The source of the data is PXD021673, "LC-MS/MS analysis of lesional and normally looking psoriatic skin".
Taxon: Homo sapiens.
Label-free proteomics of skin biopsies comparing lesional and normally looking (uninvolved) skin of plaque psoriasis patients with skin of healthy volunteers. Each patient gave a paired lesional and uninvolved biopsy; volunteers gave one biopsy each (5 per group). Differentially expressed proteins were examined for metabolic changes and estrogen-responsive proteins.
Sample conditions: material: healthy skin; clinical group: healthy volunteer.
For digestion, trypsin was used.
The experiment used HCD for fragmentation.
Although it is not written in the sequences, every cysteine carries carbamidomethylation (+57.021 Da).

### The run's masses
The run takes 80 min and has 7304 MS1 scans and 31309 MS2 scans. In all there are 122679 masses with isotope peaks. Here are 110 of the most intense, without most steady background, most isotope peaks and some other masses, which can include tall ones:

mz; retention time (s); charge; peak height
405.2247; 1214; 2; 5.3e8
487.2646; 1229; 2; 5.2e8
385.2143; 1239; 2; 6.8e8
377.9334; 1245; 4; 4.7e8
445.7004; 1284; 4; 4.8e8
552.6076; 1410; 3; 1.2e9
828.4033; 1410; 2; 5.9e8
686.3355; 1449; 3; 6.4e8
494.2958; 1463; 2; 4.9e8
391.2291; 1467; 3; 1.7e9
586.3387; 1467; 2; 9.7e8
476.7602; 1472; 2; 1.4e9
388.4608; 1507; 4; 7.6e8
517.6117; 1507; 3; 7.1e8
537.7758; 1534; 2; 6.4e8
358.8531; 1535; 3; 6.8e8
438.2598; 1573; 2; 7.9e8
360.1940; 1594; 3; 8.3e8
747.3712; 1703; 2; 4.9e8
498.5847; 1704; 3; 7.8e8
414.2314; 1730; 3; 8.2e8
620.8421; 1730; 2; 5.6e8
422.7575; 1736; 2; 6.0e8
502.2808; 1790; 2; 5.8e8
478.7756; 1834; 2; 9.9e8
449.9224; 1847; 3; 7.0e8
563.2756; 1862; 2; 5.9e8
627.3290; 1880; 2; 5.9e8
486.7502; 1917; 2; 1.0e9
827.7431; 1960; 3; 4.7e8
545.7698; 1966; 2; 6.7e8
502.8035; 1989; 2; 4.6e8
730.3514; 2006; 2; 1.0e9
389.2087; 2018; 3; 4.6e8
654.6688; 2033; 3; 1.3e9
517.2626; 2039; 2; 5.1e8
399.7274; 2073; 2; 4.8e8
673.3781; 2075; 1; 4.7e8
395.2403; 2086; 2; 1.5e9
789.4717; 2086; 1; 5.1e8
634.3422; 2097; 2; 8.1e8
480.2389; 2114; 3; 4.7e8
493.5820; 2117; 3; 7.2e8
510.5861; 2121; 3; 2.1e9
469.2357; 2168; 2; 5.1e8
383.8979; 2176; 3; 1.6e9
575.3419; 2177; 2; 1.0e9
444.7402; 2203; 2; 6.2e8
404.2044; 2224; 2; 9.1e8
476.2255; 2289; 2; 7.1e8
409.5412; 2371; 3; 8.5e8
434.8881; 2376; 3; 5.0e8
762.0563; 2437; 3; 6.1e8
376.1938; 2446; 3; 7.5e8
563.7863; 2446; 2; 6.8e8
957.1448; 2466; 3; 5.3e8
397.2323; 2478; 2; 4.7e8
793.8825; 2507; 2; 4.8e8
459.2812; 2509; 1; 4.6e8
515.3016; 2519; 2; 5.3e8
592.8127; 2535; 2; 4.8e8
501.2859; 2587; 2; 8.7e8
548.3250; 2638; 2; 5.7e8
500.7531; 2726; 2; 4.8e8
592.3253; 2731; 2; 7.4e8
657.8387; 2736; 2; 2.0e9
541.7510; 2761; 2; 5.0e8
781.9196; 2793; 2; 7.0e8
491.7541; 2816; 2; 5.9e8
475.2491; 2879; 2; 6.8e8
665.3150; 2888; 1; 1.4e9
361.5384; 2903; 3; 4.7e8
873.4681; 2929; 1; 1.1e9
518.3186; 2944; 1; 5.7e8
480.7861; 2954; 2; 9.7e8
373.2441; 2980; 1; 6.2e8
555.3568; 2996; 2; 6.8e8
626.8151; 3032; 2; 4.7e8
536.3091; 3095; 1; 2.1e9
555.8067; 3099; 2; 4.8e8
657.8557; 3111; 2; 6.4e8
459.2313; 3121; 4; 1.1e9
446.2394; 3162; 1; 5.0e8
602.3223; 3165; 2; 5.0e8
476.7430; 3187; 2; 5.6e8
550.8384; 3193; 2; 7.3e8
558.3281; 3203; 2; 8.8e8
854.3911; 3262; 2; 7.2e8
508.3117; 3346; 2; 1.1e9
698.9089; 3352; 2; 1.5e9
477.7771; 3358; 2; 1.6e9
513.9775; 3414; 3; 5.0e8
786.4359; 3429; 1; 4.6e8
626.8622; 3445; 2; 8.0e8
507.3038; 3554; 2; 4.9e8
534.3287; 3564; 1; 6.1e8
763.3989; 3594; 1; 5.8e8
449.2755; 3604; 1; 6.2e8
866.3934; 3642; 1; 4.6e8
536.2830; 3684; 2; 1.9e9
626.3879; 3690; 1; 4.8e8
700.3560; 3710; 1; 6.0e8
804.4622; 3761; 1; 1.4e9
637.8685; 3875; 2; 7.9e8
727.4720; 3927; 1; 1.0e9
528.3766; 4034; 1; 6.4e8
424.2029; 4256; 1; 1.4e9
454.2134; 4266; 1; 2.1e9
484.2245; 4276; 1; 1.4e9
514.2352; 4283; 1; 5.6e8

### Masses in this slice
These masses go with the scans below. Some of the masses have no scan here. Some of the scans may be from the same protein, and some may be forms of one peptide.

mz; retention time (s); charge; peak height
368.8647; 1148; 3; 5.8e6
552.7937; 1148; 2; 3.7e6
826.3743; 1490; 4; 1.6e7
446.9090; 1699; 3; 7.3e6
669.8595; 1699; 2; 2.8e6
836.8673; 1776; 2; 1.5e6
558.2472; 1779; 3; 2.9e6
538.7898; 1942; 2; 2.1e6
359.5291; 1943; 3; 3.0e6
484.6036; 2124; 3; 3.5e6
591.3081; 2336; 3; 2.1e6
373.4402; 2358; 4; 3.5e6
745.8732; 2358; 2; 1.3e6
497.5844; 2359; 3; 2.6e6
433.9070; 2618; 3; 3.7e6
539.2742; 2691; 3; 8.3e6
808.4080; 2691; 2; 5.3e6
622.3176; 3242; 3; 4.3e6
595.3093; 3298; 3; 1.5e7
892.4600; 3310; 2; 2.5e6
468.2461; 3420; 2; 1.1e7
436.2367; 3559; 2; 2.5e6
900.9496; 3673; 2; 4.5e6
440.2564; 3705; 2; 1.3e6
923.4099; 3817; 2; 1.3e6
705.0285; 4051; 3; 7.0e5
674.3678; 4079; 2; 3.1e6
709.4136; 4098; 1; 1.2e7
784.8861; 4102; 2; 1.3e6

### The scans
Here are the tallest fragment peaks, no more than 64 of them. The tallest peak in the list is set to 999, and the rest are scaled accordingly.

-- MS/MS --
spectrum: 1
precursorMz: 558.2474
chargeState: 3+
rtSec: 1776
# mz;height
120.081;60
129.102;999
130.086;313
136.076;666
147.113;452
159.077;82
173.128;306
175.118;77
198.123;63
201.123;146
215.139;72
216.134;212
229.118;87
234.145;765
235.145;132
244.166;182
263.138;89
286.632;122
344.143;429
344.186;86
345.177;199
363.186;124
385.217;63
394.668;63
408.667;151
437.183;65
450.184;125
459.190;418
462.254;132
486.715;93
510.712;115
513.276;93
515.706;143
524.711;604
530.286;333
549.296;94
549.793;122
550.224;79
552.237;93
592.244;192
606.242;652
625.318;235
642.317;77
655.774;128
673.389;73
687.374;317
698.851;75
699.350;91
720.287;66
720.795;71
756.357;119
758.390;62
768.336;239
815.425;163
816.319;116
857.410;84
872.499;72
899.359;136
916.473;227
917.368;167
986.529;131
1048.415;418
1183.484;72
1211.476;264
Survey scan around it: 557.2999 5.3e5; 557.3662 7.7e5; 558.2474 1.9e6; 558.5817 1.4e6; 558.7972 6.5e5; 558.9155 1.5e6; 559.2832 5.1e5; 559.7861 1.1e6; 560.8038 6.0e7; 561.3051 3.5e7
Peptide call: HYRDDETMYVESK
Reliability: 99%
From: Actin-related protein 2/3 complex subunit 2 (ARPC2, O15144)
Fragment assignments:
- 129.102: y1-H2O
- 234.145: y2
- 136.076: Y immonium
- 606.242: b9++
- 524.711: b8++
- 147.113: y1
- 344.143: b5++
- 1048.415: b8
- 459.190: b7++
- 130.086: y1-NH3
- 1211.476: b9
- 768.336: y12++
- 625.318: y5
- 216.134: y2-H2O
- 345.177: y3-H2O
- 917.368: b7
- 408.667: b6++
- 515.706: b8-H2O++
- 899.359: b7-H2O
- 235.145: internal-YV-CO
- 462.254: y4
- 655.774: b10++
- 450.184: b7-H2O++
- 363.186: y3
- 286.632: b4++
- 756.357: y6
- 816.319: b6
- 552.237: precursor-H2O+++
- 263.138: internal-YV
- 229.118: b3++
- 857.410: y7
- 550.224: internal-YRDD
- 1183.484: a9

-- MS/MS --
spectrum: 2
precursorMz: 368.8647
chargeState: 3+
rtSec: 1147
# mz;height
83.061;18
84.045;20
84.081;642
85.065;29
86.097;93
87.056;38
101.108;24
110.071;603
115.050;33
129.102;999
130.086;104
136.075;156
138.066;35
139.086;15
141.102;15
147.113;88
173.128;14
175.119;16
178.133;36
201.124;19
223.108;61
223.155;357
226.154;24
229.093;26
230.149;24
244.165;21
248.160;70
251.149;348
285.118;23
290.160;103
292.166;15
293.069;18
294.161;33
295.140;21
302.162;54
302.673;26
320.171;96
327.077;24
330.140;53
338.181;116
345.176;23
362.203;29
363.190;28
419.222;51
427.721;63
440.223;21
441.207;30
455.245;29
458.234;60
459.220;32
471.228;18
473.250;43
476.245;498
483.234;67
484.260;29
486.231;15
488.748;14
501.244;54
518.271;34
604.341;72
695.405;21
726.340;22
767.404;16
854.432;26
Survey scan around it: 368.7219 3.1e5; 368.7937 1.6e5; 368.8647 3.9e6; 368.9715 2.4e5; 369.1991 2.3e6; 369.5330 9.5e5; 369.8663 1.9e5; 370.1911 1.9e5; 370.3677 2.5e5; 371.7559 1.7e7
Peptide call: HISYKGGNTK
Reliability: 99%
From: Collagen alpha-1(XIV) chain (COL14A1, Q05707)
Fragment assignments:
- 129.102: y1-H2O
- 84.081: K-NH3 immonium
- 110.071: H immonium
- 476.245: y5
- 223.155: a2
- 251.149: b2
- 136.075: Y immonium
- 338.181: b3
- 130.086: y1-NH3
- 320.171: b3-H2O
- 86.097: L/I immonium
- 147.113: y1
- 604.341: y6
- 248.160: y2
- 483.234: b4-H2O
- 427.721: y8++
- 458.234: y5-H2O
- 501.244: b4
- 330.140: internal-GGNT
- 419.222: y4
- 473.250: a4
- 87.056: N immonium
- 115.050: internal-GG
- 294.161: y6-NH3++
- 459.220: y5-NH3
- 484.260: y9++
- 362.203: y3
- 363.190: precursor-NH3+++
- 229.093: internal-GGN
- 854.432: y8
- 302.673: y6++
- 230.149: y2-H2O
- 101.108: K immonium
- 345.176: y3-NH3
- 201.124: internal-IS
- 471.228: b9-NH3++
- 767.404: y7
- 292.166: internal-YK
- 173.128: internal-IS-CO

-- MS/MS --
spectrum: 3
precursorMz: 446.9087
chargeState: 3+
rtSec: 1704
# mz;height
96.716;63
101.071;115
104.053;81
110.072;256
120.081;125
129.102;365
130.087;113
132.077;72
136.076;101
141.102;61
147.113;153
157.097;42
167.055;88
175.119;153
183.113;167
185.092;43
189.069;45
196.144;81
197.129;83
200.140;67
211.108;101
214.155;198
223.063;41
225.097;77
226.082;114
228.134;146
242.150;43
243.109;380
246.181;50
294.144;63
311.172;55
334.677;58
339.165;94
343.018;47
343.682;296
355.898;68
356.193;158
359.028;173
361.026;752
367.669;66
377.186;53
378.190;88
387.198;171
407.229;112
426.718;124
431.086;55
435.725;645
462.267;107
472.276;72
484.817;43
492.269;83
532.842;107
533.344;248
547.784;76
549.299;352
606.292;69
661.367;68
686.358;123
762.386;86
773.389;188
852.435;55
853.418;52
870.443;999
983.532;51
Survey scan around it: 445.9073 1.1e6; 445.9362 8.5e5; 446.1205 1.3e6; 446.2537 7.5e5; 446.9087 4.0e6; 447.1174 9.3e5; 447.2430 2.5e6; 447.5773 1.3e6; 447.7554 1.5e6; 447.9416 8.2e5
Peptide call: LNQIPSHSSSIR
Reliability: 99%
From: Collagen alpha-1(XIV) chain (COL14A1, Q05707)
Fragment assignments:
- 870.443: y8
- 435.725: y8++
- 243.109: internal-NQ
- 549.299: y5
- 343.682: y6++
- 110.072: H immonium
- 214.155: internal-QI-CO
- 773.389: y7
- 387.198: y7++
- 356.193: b3
- 175.119: y1
- 228.134: b2
- 426.718: y8-H2O++
- 686.358: y6
- 101.071: Q immonium
- 462.267: y4
- 211.108: b2-NH3
- 339.165: b3-NH3
- 378.190: y7-H2O++
- 492.269: y9++
- 225.097: internal-SH
- 547.784: y10-NH3++
- 200.140: a2
- 334.677: y6-H2O++
- 852.435: y8-H2O
- 853.418: y8-NH3
- 983.532: y9
- 185.092: internal-PS
- 242.150: internal-QI
- 157.097: internal-PS-CO

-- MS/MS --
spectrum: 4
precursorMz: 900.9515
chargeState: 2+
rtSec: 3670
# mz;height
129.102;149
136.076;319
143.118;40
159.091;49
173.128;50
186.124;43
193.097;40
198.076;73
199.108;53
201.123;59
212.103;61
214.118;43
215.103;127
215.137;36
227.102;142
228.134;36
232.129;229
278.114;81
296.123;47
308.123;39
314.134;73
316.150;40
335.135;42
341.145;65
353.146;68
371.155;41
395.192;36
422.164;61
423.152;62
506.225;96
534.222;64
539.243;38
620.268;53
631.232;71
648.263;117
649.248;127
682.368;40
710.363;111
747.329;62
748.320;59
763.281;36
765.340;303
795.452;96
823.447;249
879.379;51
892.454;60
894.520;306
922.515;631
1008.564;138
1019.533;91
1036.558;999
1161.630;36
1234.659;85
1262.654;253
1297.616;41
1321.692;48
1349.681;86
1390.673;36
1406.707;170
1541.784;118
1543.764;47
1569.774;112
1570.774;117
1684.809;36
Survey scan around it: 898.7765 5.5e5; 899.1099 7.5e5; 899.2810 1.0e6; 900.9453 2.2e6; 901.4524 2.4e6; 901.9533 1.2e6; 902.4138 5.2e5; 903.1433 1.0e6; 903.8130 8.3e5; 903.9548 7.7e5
Peptide call: RVYGSFLVNPESGYNV
Reliability: 99%
From: Actin-related protein 2/3 complex subunit 2 (ARPC2, O15144)
Fragment assignments:
- 1036.558: b9
- 922.515: b8
- 136.076: Y immonium
- 894.520: a8
- 765.340: y7
- 1262.654: b11
- 823.447: b7
- 232.129: y2
- 1406.707: b13
- 227.102: internal-PE
- 1008.564: a9
- 215.103: y2-NH3
- 1541.784: a14
- 1570.774: b14 isotope
- 648.263: internal-PESGYN
- 1569.774: b14
- 710.363: b6
- 795.452: a7
- 1019.533: b9-NH3
- 1349.681: b12
- 1234.659: a11
- 278.114: internal-YN
- 314.134: internal-PES
- 341.145: internal-NPE
- 534.222: internal-PESGY
- 747.329: y7-H2O
- 422.164: internal-SGYN
- 212.103: internal-NP
- 748.320: y7-NH3
- 199.108: internal-PE-CO
- 879.379: y8
- 1321.692: a12
- 296.123: internal-PES-H2O
- 214.118: y2-H2O
- 335.135: internal-GYN
- 371.155: internal-PESG
- 682.368: a6
- 308.123: internal-YGS
- 539.243: y5
- 395.192: y3

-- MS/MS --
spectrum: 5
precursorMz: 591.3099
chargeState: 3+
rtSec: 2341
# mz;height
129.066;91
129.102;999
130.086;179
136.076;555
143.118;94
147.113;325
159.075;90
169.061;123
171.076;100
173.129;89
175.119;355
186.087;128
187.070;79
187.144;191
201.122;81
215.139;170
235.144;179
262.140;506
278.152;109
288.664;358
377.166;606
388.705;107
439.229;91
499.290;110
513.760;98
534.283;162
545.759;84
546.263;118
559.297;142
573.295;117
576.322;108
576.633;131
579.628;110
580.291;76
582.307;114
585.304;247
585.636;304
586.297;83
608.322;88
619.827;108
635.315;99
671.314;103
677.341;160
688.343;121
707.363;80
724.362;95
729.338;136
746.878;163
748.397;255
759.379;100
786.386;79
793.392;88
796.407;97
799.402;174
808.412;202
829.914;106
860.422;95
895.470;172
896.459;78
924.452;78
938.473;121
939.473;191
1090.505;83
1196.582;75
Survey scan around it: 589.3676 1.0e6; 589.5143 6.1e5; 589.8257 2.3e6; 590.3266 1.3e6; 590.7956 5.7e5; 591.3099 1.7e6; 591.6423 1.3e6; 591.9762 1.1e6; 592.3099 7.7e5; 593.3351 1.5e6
Peptide call: YVRDTLFTAESGTRR
Reliability: 99%
From: Collagen alpha-1(XIV) chain (COL14A1, Q05707)
Fragment assignments:
- 136.076: Y immonium
- 288.664: y5++
- 175.119: y1
- 585.636: precursor-NH3+++
- 748.397: b6
- 585.304: precursor-H2O+++
- 187.144: internal-TL-CO
- 235.144: a2
- 799.402: b14++
- 895.470: b7
- 215.139: internal-TL
- 746.878: y13-NH3++
- 534.283: b9++
- 677.341: y12++
- 559.297: y5-NH3
- 688.343: y6-NH3
- 619.827: y11++
- 576.322: y5
- 388.705: y7++
- 759.379: y7-NH3
- 635.315: b5
- 796.407: y14-NH3++
- 860.422: y8-NH3
- 439.229: y8++
- 159.075: internal-GT
- 201.122: b3-H2O++

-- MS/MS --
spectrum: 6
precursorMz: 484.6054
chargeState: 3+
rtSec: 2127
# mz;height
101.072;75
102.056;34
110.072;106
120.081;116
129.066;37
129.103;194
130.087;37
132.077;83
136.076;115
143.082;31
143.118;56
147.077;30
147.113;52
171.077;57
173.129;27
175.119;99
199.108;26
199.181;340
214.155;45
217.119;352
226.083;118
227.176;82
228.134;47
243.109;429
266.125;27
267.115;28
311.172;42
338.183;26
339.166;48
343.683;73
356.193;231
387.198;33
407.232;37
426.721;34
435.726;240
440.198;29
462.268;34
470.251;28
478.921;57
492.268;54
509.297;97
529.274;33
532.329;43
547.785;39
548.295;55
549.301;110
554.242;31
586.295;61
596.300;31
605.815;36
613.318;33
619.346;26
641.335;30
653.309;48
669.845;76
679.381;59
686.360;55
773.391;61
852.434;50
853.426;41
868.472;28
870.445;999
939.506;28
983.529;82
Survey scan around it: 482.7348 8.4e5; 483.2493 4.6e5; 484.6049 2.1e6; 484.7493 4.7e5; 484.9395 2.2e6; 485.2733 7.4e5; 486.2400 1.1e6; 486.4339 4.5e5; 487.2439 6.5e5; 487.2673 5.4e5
Compared with scan 3, the neutral mass is about 113.09 Da heavier. The peaks in common include that scan's y6, y6++, y7, y7++, y8, y8++, y9 and y9++.
Peptide call: ILNQIPSHSSSIR
Reliability: 99%
From: Collagen alpha-1(XIV) chain (COL14A1, Q05707)
Fragment assignments:
- 870.445: y8
- 243.109: internal-NQ
- 199.181: a2
- 435.726: y8++
- 356.193: internal-LNQ
- 549.301: y5
- 110.072: H immonium
- 175.119: y1
- 227.176: b2
- 983.529: y9
- 101.072: Q immonium
- 343.683: y6++
- 773.391: y7
- 686.360: y6
- 492.268: y9++
- 852.434: y8-H2O
- 228.134: internal-LN
- 853.426: y8-NH3
- 547.785: y10-NH3++
- 462.268: y4
- 426.721: y8-H2O++
- 613.318: y11++
- 387.198: y7++

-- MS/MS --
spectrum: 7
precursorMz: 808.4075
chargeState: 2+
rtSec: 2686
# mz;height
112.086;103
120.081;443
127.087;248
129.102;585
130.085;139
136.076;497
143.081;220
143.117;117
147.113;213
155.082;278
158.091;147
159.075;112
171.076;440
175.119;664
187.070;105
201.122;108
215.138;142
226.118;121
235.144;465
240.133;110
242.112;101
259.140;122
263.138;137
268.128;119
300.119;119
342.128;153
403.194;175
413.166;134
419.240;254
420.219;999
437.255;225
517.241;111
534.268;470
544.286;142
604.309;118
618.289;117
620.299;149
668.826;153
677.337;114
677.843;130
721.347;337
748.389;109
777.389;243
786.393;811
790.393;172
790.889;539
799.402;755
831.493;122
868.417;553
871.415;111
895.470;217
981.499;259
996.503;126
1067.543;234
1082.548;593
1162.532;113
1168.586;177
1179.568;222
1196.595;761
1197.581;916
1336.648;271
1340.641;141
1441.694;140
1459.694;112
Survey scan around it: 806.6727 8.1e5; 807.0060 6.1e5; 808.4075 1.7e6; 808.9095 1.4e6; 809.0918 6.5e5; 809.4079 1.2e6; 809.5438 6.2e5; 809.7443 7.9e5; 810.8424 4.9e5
Relative to scan 5, the neutral mass is about 156.11 Da lighter. Recurring here: scan 5's b6, b7 and y1. Moved by the same mass: that scan's y5 to 420.219 (y4 here).
Peptide call: YVRDTLFTAESGTR
Reliability: 99%
From: Collagen alpha-1(XIV) chain (COL14A1, Q05707)
Fragment assignments:
- 420.219: y4
- 1197.581: y11
- 1196.595: b10
- 799.402: precursor-H2O++
- 175.119: y1
- 1082.548: y10
- 868.417: y8
- 136.076: Y immonium
- 534.268: b4
- 235.144: a2
- 120.081: F immonium
- 721.347: y7
- 1336.648: y12-NH3
- 981.499: y9
- 419.240: b3
- 1067.543: b9
- 1179.568: b10-NH3
- 895.470: b7
- 403.194: y4-NH3
- 668.826: y12-NH3++
- 620.299: y6
- 158.091: y1-NH3
- 215.138: internal-TL
- 1340.641: b12
- 1441.694: b13
- 263.138: b2
- 677.843: y12++ isotope
- 996.503: b8
- 259.140: y2-NH3
- 618.289: b5-NH3
- 677.337: y12++
- 159.075: internal-GT
- 517.241: b4-NH3
- 748.389: b6
- 112.086: R-NH3 immonium

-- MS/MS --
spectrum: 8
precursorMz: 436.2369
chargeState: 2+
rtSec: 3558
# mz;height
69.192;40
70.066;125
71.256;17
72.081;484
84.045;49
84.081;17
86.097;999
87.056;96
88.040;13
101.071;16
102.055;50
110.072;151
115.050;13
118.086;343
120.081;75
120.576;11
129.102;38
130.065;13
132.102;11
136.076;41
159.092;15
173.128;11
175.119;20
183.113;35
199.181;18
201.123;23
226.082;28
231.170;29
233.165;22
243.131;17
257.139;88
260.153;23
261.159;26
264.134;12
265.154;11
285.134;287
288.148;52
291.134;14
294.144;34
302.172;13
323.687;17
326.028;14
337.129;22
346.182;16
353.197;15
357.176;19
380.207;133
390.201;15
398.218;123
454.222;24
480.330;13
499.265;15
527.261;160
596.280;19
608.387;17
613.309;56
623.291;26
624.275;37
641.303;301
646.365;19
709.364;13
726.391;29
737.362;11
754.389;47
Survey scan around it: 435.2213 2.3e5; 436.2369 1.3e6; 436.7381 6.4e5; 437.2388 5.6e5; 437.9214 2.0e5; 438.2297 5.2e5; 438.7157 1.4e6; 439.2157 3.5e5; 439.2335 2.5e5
Peptide call: HFLENLV
Reliability: 95%
From: Collagen alpha-1(XIV) chain (COL14A1, Q05707)
Fragment assignments:
- 86.097: L/I immonium
- 72.081: V immonium
- 118.086: y1
- 641.303: b5
- 285.134: b2
- 527.261: b4
- 110.072: H immonium
- 380.207: b3-H2O
- 398.218: b3
- 87.056: N immonium
- 257.139: a2
- 120.081: F immonium
- 613.309: a5
- 102.055: E immonium
- 84.045: E-H2O immonium
- 754.389: b6
- 624.275: b5-NH3
- 726.391: a6
- 231.170: y2
- 623.291: b5-H2O
- 261.159: internal-FL
- 233.165: internal-FL-CO
- 357.176: internal-LEN
- 390.201: internal-FLE
- 499.265: a4
- 264.134: b4++
- 737.362: b6-NH3

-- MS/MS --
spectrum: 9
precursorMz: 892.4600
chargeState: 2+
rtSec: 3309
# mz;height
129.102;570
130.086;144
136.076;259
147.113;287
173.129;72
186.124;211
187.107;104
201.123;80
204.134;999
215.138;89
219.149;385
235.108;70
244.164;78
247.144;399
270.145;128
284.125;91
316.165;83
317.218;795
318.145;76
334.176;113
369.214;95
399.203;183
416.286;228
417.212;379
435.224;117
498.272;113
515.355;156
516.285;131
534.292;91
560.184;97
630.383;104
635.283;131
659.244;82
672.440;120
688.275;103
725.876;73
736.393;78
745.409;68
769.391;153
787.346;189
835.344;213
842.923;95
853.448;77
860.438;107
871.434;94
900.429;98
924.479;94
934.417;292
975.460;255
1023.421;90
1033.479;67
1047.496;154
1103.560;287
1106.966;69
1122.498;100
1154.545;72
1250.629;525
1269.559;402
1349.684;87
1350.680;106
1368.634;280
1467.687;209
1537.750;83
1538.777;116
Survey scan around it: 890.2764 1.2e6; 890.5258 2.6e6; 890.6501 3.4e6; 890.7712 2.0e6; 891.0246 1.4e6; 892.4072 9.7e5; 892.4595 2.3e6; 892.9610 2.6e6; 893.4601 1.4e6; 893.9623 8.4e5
Peptide call: VFSTVFKDDDDVVIGK
Reliability: 99%
From: Actin-related protein 2/3 complex subunit 2 (ARPC2, O15144)
Fragment assignments:
- 204.134: y2
- 317.218: y3
- 129.102: y1-H2O
- 1250.629: y11
- 1269.559: b11
- 247.144: b2
- 219.149: a2
- 417.212: b4-H2O
- 1103.560: y10
- 147.113: y1
- 1368.634: b12
- 975.460: y9
- 416.286: y4
- 186.124: y2-H2O
- 1467.687: b13
- 515.355: y5
- 769.391: y14++
- 130.086: y1-NH3
- 635.283: b11++
- 516.285: b5-H2O
- 435.224: b4
- 334.176: b3
- 860.438: y8
- 1350.680: y12 isotope
- 630.383: y6
- 187.107: y2-NH3
- 842.923: y15++
- 924.479: b8
- 534.292: b5
- 1349.684: y12
- 316.165: b3-H2O
- 201.123: internal-TV
- 725.876: y13++
- 173.129: internal-TV-CO
- 1154.545: b10
- 235.108: internal-FS
- 745.409: y7

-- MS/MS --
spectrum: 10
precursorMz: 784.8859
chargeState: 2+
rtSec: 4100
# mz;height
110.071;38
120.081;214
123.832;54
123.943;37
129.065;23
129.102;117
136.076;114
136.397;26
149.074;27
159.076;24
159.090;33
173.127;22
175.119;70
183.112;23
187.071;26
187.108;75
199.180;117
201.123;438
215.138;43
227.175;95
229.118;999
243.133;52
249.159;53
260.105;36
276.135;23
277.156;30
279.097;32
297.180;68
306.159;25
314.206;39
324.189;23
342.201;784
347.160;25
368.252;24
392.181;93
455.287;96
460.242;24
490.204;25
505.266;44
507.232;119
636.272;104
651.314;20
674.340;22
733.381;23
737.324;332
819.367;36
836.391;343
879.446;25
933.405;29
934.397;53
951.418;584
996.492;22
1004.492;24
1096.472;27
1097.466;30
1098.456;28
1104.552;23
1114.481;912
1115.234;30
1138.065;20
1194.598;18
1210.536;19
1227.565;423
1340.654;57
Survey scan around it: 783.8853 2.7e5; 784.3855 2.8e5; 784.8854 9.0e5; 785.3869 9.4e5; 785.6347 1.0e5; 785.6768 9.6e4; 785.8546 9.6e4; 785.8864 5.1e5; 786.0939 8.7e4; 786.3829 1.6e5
Peptide call: DLLLYDVTENSMR
Reliability: 99%
From: Collagen alpha-1(XIV) chain (COL14A1, Q05707)
Fragment assignments:
- 229.118: b2
- 1114.481: y9
- 342.201: b3
- 951.418: y8
- 201.123: a2
- 1227.565: y10
- 836.391: y7
- 737.324: y6
- 507.232: y4
- 199.180: internal-LL-CO
- 136.076: Y immonium
- 636.272: y5
- 455.287: b4
- 227.175: internal-LL
- 392.181: internal-LYD
- 175.119: y1
- 1340.654: y11
- 934.397: y8-NH3
- 249.159: internal-LY-CO
- 505.266: internal-LLYD
- 314.206: a3
- 819.367: y7-NH3
- 279.097: internal-YD
- 277.156: internal-LY
- 1097.466: y9-H2O isotope
- 933.405: y8-H2O
- 1096.472: y9-H2O
- 306.159: y2
- 490.204: y4-NH3
- 324.189: b3-H2O
- 733.381: b6
- 1210.536: y10-NH3

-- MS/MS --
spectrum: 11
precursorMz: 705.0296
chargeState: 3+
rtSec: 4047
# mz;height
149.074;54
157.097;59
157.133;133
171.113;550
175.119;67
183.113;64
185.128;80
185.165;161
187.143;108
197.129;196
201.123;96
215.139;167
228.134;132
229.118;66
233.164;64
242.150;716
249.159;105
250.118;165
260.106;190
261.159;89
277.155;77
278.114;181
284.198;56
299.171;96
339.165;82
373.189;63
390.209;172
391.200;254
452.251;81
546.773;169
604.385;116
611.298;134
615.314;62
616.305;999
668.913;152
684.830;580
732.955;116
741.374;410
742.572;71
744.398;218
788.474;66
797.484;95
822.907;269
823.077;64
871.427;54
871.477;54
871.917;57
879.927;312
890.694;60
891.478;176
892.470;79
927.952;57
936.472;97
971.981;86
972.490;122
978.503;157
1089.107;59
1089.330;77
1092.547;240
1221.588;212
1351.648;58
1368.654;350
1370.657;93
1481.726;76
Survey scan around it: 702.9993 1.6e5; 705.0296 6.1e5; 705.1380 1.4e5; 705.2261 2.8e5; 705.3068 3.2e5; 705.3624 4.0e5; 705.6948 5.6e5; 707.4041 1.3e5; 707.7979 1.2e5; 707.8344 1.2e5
Peptide call: GLALNYIFENSFKPEAGSR
Reliability: 99%
From: Collagen alpha-1(XIV) chain (COL14A1, Q05707)
Fragment assignments:
- 616.305: y6
- 242.150: b3
- 684.830: y12++
- 171.113: b2
- 741.374: y13++
- 1368.654: y12
- 879.927: y15++
- 822.907: y14++
- 391.200: internal-LNY
- 1092.547: y10
- 744.398: y7
- 1221.588: y11
- 278.114: internal-NY
- 891.478: y8
- 390.209: y4
- 546.773: y10++
- 250.118: internal-NY-CO
- 978.503: y9
- 611.298: y11++
- 157.133: internal-LA-CO
- 228.134: internal-LN
- 972.490: y17++ isotope
- 249.159: internal-YI-CO
- 936.472: y16++
- 299.171: internal-ALN
- 261.159: internal-IF
- 971.981: y17++
- 452.251: b5-NH3
- 185.128: internal-LA
- 277.155: internal-YI
- 1481.726: y13
- 175.119: y1
- 233.164: internal-IF-CO
- 615.314: b6-NH3
- 927.952: y16-NH3++

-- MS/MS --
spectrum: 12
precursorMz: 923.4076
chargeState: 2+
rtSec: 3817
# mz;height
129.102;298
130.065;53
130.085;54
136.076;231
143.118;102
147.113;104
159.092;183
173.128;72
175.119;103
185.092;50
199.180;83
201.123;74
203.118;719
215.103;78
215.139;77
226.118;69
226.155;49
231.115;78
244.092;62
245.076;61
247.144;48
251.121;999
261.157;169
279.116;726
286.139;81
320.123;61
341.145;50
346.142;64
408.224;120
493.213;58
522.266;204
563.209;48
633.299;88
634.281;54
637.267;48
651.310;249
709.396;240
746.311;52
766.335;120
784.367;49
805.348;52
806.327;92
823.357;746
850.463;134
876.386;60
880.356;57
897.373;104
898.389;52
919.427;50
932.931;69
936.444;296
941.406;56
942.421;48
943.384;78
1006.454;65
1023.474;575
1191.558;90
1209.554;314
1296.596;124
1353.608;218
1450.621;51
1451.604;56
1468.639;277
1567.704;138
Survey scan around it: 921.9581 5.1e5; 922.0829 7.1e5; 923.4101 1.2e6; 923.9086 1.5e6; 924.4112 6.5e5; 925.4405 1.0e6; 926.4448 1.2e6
Peptide call: FMVDGSWSIGDENFNK
Reliability: 99%
From: Collagen alpha-1(XIV) chain (COL14A1, Q05707)
Fragment assignments:
- 251.121: a2
- 279.116: b2
- 1209.554: y10
- 129.102: y1-H2O
- 936.444: y8
- 1468.639: y13
- 651.310: y5
- 1353.608: y12
- 522.266: y4
- 159.092: W immonium
- 261.157: y2
- 1567.704: y14
- 1296.596: y11
- 766.335: y6
- 408.224: y3
- 147.113: y1
- 806.327: y7-NH3
- 633.299: y5-H2O
- 286.139: internal-IGD
- 215.103: internal-VD
- 231.115: internal-MV
- 201.123: internal-SI
- 173.128: internal-SI-CO
- 1006.454: y9-NH3
- 346.142: internal-MVD
- 244.092: internal-EN
- 245.076: internal-DE
- 493.213: b4
- 1451.604: y13-NH3
- 634.281: y5-NH3
- 130.085: y1-NH3
- 1450.621: y13-H2O
- 637.267: b6

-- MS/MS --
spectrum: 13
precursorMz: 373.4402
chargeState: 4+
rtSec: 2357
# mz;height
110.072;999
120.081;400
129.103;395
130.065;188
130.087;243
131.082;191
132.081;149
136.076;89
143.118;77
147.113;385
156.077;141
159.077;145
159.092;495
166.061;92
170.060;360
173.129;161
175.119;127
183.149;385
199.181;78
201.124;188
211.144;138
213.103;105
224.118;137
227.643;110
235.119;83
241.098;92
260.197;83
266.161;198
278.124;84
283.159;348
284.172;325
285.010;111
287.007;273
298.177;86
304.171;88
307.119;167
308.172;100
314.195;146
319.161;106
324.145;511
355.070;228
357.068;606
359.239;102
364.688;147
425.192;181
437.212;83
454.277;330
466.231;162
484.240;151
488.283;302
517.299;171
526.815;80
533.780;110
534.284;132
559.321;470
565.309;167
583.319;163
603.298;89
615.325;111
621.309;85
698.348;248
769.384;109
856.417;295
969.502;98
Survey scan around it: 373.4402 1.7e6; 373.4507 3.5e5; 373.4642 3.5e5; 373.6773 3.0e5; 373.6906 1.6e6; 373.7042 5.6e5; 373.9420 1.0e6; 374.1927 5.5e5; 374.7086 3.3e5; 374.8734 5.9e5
Peptide call: TWHPLSADEGLHK
Reliability: 99%
From: Collagen alpha-1(XIV) chain (COL14A1, Q05707)
Fragment assignments:
- 110.072: H immonium
- 159.092: W immonium
- 129.103: y1-H2O
- 147.113: y1
- 283.159: y5-H2O++
- 454.277: y4
- 284.172: y2
- 856.417: y8
- 698.348: y6
- 130.087: y1-NH3
- 266.161: y2-H2O
- 425.192: b3
- 565.309: y5-H2O
- 583.319: y5
- 484.240: internal-PLSAD
- 534.284: internal-WHPL
- 533.780: y10++
- 227.643: y4++
- 769.384: y7
- 213.103: b3++
- 308.172: internal-GLH
- 969.502: y9
- 298.177: internal-PLS
- 437.212: internal-EGLH

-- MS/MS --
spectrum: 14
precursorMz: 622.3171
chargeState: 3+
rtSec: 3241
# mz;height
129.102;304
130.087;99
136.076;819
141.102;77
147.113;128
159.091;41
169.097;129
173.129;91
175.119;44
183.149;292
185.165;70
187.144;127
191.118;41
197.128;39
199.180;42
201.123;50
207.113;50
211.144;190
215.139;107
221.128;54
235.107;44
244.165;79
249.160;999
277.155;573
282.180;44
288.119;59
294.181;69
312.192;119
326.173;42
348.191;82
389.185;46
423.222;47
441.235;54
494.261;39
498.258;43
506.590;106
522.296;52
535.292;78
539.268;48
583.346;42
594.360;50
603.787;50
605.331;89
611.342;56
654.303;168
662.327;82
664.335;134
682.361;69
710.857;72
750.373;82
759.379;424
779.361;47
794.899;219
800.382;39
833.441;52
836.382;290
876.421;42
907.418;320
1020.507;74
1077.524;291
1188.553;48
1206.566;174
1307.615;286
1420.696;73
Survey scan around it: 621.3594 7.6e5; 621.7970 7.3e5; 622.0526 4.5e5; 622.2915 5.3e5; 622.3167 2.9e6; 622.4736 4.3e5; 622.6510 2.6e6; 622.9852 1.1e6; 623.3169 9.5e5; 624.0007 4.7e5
Peptide call: LYAPLTEGLAGDEKEMK
Reliability: 99%
From: Collagen alpha-1(XIV) chain (COL14A1, Q05707)
Fragment assignments:
- 249.160: a2
- 136.076: Y immonium
- 277.155: b2
- 759.379: y14++
- 907.418: y8
- 129.102: y1-H2O
- 183.149: internal-PL-CO
- 1077.524: y10
- 836.382: y7
- 1307.615: y12
- 794.899: y15++
- 211.144: internal-PL
- 1206.566: y11
- 664.335: y5
- 169.097: internal-AP
- 147.113: y1
- 187.144: internal-LT-CO
- 312.192: internal-PLT
- 215.139: internal-LT
- 506.590: y14+++
- 130.087: y1-NH3
- 750.373: y14-H2O++
- 348.191: b3
- 535.292: y4
- 141.102: internal-AP-CO
- 1020.507: y9
- 1420.696: y13
- 710.857: y13++
- 294.181: internal-PLT-H2O
- 288.119: internal-TEG
- 611.342: internal-PLTEGL
- 441.235: internal-PLTE
- 207.113: internal-YA-CO
- 603.787: y11++
- 1188.553: y11-H2O
- 539.268: y10++
- 779.361: y6
- 389.185: y3-H2O
- 235.107: internal-YA
- 282.180: internal-APL
- 498.258: internal-PLTEG
- 197.128: internal-LT-H2O

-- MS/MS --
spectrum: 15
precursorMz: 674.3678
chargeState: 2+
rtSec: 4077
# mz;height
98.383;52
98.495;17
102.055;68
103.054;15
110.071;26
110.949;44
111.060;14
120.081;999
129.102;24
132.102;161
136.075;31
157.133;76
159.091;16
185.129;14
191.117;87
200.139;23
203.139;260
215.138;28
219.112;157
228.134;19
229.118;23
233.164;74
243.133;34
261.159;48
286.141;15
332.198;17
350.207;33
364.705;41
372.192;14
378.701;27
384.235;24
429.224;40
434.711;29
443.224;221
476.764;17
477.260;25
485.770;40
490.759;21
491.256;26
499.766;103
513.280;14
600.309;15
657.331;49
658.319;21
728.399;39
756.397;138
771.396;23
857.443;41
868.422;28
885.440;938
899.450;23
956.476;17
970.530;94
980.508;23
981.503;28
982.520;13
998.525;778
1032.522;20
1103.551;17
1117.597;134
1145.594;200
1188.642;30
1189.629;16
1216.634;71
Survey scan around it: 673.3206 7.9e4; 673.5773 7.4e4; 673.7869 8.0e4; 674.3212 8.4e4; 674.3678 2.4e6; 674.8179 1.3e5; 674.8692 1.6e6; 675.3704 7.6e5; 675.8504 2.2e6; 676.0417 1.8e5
Peptide call: NLRESGVELFAI
Reliability: 99%
From: Collagen alpha-1(XIV) chain (COL14A1, Q05707)
Fragment assignments:
- 120.081: F immonium
- 885.440: b8
- 998.525: b9
- 203.139: y2
- 443.224: b8++
- 1145.594: b10
- 132.102: y1
- 219.112: internal-FA
- 756.397: b7
- 1117.597: a10
- 499.766: b9++
- 970.530: a9
- 191.117: internal-FA-CO
- 233.164: internal-LF-CO
- 1216.634: b11
- 102.055: E immonium
- 657.331: b6
- 261.159: internal-LF
- 857.443: a8
- 728.399: a7
- 243.133: internal-EL
- 350.207: y3
- 1188.642: a11
- 434.711: b8-NH3++
- 981.503: b9-NH3
- 868.422: b8-NH3
- 215.138: internal-EL-CO
- 378.701: b7++
- 491.256: b9-NH3++
- 384.235: b3
- 200.139: a2
- 980.508: b9-H2O
- 229.118: internal-VE
- 490.759: b9-H2O++
- 228.134: b2
- 332.198: y3-H2O
- 286.141: internal-GVE
- 600.309: b5
- 513.280: b4
- 185.129: y2-H2O

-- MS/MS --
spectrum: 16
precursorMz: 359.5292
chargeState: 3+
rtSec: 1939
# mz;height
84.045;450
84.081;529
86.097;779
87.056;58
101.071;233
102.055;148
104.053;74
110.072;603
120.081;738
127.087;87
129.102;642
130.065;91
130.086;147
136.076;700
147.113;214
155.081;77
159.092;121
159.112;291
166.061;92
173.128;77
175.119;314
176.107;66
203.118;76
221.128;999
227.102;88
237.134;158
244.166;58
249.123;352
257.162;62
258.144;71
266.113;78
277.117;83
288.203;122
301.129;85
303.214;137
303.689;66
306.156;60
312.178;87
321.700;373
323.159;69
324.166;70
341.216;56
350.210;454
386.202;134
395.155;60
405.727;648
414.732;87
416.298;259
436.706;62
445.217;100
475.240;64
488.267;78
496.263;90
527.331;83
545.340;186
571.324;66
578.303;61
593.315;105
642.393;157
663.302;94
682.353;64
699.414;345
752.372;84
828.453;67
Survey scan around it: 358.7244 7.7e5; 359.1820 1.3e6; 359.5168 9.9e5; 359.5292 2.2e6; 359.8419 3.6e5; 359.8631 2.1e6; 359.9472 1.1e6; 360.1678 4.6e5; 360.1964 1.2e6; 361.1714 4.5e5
Peptide call: TFEGPEIRK
Reliability: 99%
From: Collagen alpha-1(XIV) chain (COL14A1, Q05707)
Fragment assignments:
- 221.128: a2
- 86.097: L/I immonium
- 120.081: F immonium
- 405.727: y7-H2O++
- 129.102: y1-H2O
- 84.081: K-NH3 immonium
- 350.210: y6++
- 84.045: E-H2O immonium
- 321.700: y5++
- 249.123: b2
- 699.414: y6
- 416.298: y3
- 147.113: y1
- 545.340: y4
- 642.393: y5
- 102.055: E immonium
- 130.086: y1-NH3
- 303.214: y2
- 227.102: internal-PE
- 414.732: y7++
- 127.087: internal-GP-CO
- 527.331: y4-H2O
- 277.117: internal-FE
- 488.267: y8++
- 155.081: internal-GP
- 828.453: y7

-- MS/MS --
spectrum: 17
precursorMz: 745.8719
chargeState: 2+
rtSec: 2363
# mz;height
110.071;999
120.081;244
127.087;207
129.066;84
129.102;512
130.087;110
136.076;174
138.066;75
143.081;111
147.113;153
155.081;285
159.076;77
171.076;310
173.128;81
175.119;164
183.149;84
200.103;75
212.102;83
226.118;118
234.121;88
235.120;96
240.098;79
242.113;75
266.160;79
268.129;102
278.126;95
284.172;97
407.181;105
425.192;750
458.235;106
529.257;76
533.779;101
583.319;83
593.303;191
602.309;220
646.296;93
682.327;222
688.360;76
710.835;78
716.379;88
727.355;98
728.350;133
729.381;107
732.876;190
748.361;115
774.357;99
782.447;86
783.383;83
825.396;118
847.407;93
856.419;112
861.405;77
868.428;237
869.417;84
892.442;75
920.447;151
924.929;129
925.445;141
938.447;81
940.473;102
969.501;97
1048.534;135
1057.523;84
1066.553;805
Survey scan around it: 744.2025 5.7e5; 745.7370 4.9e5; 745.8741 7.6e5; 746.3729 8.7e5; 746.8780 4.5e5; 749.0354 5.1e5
Same neutral mass as scan 13, in a different charge state and at about the same time. The peaks in common include scan 13's b3, y1, y2, y5, y8, y9 and y10++.
Peptide call: TWHPLSADEGLHK
Reliability: 99%
From: Collagen alpha-1(XIV) chain (COL14A1, Q05707)
Fragment assignments:
- 110.071: H immonium
- 1066.553: y10
- 425.192: b3
- 129.102: y1-H2O
- 602.309: y11++
- 593.303: y11-H2O++
- 147.113: y1
- 1048.534: y10-H2O
- 856.419: y8
- 130.087: y1-NH3
- 407.181: b3-H2O
- 533.779: y10++
- 969.501: y9
- 284.172: y2
- 583.319: y5
- 266.160: y2-H2O

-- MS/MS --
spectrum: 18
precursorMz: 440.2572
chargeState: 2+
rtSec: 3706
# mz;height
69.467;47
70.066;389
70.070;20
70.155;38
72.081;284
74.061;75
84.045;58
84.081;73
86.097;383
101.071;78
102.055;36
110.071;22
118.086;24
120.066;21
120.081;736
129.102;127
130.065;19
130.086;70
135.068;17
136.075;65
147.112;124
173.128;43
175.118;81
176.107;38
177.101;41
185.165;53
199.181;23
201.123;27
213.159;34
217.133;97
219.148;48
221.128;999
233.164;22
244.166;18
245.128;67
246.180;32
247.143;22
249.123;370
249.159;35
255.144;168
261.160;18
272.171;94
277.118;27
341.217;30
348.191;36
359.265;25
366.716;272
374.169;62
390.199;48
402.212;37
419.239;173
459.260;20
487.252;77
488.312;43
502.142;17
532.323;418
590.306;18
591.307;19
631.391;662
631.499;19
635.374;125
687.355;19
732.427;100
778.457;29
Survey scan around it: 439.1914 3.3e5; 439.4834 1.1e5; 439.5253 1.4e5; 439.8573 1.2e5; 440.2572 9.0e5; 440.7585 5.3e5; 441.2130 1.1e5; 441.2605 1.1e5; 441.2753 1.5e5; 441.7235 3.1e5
Peptide call: TFVLFPR
Reliability: 99%
From: Actin-related protein 2/3 complex subunit 2 (ARPC2, O15144)
Fragment assignments:
- 221.128: a2
- 120.081: F immonium
- 631.391: y5
- 532.323: y4
- 70.066: P immonium
- 86.097: L/I immonium
- 249.123: b2
- 72.081: V immonium
- 419.239: y3
- 255.144: y2-NH3
- 217.133: internal-FP-CO
- 272.171: y2
- 175.118: y1
- 74.061: a1
- 245.128: internal-FP
- 185.165: internal-VL-CO
- 219.148: internal-FV-CO
- 402.212: y3-NH3
- 348.191: b3
- 213.159: internal-VL
- 778.457: y6
- 247.143: internal-FV
- 233.164: internal-LF-CO
- 261.160: internal-LF

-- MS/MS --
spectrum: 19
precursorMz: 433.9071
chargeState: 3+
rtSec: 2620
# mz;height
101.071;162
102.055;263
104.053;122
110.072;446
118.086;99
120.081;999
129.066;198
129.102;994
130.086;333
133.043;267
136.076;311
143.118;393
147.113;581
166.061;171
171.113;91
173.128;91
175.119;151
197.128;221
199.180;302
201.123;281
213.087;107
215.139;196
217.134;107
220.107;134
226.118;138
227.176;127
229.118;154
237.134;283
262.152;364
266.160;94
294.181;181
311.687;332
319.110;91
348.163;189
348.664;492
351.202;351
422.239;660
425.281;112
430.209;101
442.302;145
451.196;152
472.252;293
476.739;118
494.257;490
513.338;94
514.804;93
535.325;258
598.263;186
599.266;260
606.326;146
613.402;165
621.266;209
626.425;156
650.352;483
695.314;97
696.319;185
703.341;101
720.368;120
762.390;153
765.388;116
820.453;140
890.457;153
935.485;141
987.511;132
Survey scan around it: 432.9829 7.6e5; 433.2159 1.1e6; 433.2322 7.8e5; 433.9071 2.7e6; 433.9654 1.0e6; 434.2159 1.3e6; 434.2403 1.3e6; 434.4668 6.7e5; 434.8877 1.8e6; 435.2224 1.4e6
Peptide call: VHKDGIDLAGFK
Reliability: 99%
From: Collagen alpha-1(XIV) chain (COL14A1, Q05707)
Fragment assignments:
- 120.081: F immonium
- 129.102: y1-H2O
- 422.239: y4
- 147.113: y1
- 650.352: precursor++
- 110.072: H immonium
- 351.202: y3
- 130.086: y1-NH3
- 237.134: b2
- 535.325: y5
- 294.181: y2
- 935.485: y9
- 820.453: y8
- 765.388: b7

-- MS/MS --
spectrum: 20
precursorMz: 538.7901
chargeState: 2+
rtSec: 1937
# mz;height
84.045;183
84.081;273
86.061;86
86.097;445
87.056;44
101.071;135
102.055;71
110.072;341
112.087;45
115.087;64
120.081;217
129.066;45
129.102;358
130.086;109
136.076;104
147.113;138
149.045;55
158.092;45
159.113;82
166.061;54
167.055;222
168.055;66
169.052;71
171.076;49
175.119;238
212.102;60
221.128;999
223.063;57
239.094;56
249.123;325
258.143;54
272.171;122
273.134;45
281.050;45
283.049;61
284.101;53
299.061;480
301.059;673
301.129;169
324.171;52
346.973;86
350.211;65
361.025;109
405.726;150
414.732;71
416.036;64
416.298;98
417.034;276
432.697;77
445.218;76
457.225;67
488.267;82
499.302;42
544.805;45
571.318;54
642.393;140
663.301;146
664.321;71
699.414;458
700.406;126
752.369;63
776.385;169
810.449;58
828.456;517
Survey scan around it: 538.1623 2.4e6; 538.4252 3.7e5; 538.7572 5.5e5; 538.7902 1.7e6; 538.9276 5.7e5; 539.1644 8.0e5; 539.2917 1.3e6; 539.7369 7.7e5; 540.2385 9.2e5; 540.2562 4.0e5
Same neutral mass as scan 16, in a different charge state and at about the same time. Shared peaks include that scan's y1, y3, y5, y6, y6++, y7, y7++ and y8++.
Peptide call: TFEGPEIRK
Reliability: 99%
From: Collagen alpha-1(XIV) chain (COL14A1, Q05707)
Fragment assignments:
- 221.128: a2
- 828.456: y7
- 699.414: y6
- 86.097: L/I immonium
- 129.102: y1-H2O
- 249.123: b2
- 84.081: K-NH3 immonium
- 120.081: F immonium
- 84.045: E-H2O immonium
- 405.726: y7-H2O++
- 642.393: y5
- 147.113: y1
- 130.086: y1-NH3
- 416.298: y3
- 488.267: y8++
- 414.732: y7++
- 102.055: E immonium
- 457.225: b8-NH3++
- 350.211: y6++
- 810.449: y7-H2O
- 112.087: R-NH3 immonium

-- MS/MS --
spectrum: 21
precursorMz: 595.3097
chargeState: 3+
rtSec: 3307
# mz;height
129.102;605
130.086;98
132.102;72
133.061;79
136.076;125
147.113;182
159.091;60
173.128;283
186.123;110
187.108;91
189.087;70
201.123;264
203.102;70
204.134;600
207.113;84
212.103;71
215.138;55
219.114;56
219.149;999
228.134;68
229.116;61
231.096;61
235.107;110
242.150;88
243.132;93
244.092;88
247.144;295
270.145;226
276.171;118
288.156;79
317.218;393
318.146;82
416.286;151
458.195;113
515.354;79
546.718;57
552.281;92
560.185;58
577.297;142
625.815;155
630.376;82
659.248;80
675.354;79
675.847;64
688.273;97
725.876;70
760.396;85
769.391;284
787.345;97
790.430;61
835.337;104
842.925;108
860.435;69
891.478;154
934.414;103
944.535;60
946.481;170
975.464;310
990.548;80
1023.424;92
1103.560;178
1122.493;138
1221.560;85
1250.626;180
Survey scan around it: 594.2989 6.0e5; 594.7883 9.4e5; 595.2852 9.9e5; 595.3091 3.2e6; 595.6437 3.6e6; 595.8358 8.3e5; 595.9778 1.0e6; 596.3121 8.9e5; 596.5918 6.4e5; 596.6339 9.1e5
Same neutral mass as scan 9, at another charge and at about the same time. Shared peaks include scan 9's y6, y8, y9, y10, y11, y13++, y14++ and y15++.
Peptide call: VFSTVFKDDDDVVIGK
Reliability: 99%
From: Actin-related protein 2/3 complex subunit 2 (ARPC2, O15144)
Fragment assignments:
- 219.149: a2
- 129.102: y1-H2O
- 204.134: y2
- 317.218: y3
- 975.464: y9
- 247.144: b2
- 769.391: y14++
- 173.128: internal-TV-CO
- 201.123: internal-TV
- 270.145: internal-STV-H2O
- 147.113: y1
- 1250.626: y11
- 1103.560: y10
- 625.815: y11++
- 416.286: y4
- 276.171: internal-FK
- 235.107: internal-FS
- 186.123: y2-H2O
- 842.925: y15++
- 130.086: y1-NH3
- 552.281: y10++
- 187.108: y2-NH3
- 207.113: internal-FS-CO
- 630.376: y6
- 288.156: internal-STV
- 515.354: y5
- 675.354: y12++
- 725.876: y13++
- 189.087: internal-ST
- 860.435: y8

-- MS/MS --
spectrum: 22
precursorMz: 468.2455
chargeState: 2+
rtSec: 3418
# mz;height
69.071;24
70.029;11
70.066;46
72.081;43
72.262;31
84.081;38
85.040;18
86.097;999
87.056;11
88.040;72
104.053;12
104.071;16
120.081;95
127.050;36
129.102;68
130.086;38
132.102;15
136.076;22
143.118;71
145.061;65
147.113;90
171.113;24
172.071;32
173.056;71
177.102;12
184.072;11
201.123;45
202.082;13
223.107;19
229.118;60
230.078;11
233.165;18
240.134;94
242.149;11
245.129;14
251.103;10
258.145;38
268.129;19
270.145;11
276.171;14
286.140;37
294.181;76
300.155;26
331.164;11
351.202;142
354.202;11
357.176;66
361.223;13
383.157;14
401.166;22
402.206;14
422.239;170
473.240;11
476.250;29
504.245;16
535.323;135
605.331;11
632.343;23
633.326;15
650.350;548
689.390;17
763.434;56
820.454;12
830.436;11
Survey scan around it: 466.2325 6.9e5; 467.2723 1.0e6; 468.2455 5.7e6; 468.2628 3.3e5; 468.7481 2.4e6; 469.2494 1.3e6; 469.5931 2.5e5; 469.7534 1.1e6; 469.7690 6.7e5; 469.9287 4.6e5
Relative to scan 19, this peptide measures about 364.22 Da lighter. Recurring here: scan 19's y1, y2, y3, y4, y5 and y8. Shifted by that mass: that scan's b7 to 401.166 (b4 here).
Peptide call: DGIDLAGFK
Reliability: 99%
From: Collagen alpha-1(XIV) chain (COL14A1, Q05707)
Fragment assignments:
- 86.097: L/I immonium
- 650.350: y6
- 422.239: y4
- 351.202: y3
- 535.323: y5
- 120.081: F immonium
- 147.113: y1
- 294.181: y2
- 88.040: a1
- 143.118: internal-GI-CO
- 173.056: b2
- 129.102: y1-H2O
- 357.176: internal-DLAG
- 145.061: a2
- 229.118: internal-ID
- 763.434: y7
- 201.123: internal-ID-CO
- 84.081: K-NH3 immonium
- 130.086: y1-NH3
- 258.145: a3
- 286.140: b3
- 300.155: internal-DLA
- 171.113: internal-GI
- 632.343: y6-H2O
- 401.166: b4
- 268.129: b3-H2O
- 633.326: y6-NH3
- 276.171: y2-H2O
- 383.157: b4-H2O
- 820.454: y8
- 242.149: internal-LAG

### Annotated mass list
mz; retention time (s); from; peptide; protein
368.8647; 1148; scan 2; HISYKGGNTK; COL14A1
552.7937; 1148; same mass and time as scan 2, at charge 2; HISYKGGNTK; COL14A1
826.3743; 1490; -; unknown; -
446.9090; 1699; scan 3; LNQIPSHSSSIR; COL14A1
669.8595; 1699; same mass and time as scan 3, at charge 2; LNQIPSHSSSIR; COL14A1
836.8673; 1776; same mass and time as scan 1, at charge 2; HYRDDETMYVESK; ARPC2
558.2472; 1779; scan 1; HYRDDETMYVESK; ARPC2
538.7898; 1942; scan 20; TFEGPEIRK; COL14A1
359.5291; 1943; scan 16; TFEGPEIRK; COL14A1
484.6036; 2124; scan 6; ILNQIPSHSSSIR; COL14A1
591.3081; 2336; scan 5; YVRDTLFTAESGTRR; COL14A1
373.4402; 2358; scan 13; TWHPLSADEGLHK; COL14A1
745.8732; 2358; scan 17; TWHPLSADEGLHK; COL14A1
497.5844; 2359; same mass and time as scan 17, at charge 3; TWHPLSADEGLHK; COL14A1
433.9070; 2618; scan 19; VHKDGIDLAGFK; COL14A1
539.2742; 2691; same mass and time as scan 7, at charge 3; YVRDTLFTAESGTR; COL14A1
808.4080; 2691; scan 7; YVRDTLFTAESGTR; COL14A1
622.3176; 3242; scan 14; LYAPLTEGLAGDEKEMK; COL14A1
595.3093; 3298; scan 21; VFSTVFKDDDDVVIGK; ARPC2
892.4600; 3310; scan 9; VFSTVFKDDDDVVIGK; ARPC2
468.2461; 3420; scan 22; DGIDLAGFK; COL14A1
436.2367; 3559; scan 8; HFLENLV; COL14A1
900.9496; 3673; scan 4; RVYGSFLVNPESGYNV; ARPC2
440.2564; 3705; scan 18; TFVLFPR; ARPC2
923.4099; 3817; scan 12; FMVDGSWSIGDENFNK; COL14A1
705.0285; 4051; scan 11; GLALNYIFENSFKPEAGSR; COL14A1
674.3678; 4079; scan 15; NLRESGVELFAI; COL14A1
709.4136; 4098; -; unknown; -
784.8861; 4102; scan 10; DLLLYDVTENSMR; COL14A1

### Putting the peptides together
- Scans 1, 4, 9, 18 and 21: 4 peptides of Actin-related protein 2/3 complex subunit 2 (ARPC2, O15144). These scans cover residues 78-93, 145-157, 164-179 and 224-230 of its 300 residues.
- Scans 2, 3, 5, 6, 7, 8, 10, 11, 12, 13, 14, 15, 16, 17, 19, 20 and 22: 15 peptides of Collagen alpha-1(XIV) chain (COL14A1, Q05707). These scans cover residues 179-185, 238-256, 281-292, 448-460, 475-491, 643-655, 1035-1050, 1102-1111, 1118-1132, 1220-1231, 1343-1351 and 1638-1650 of its 1796 residues.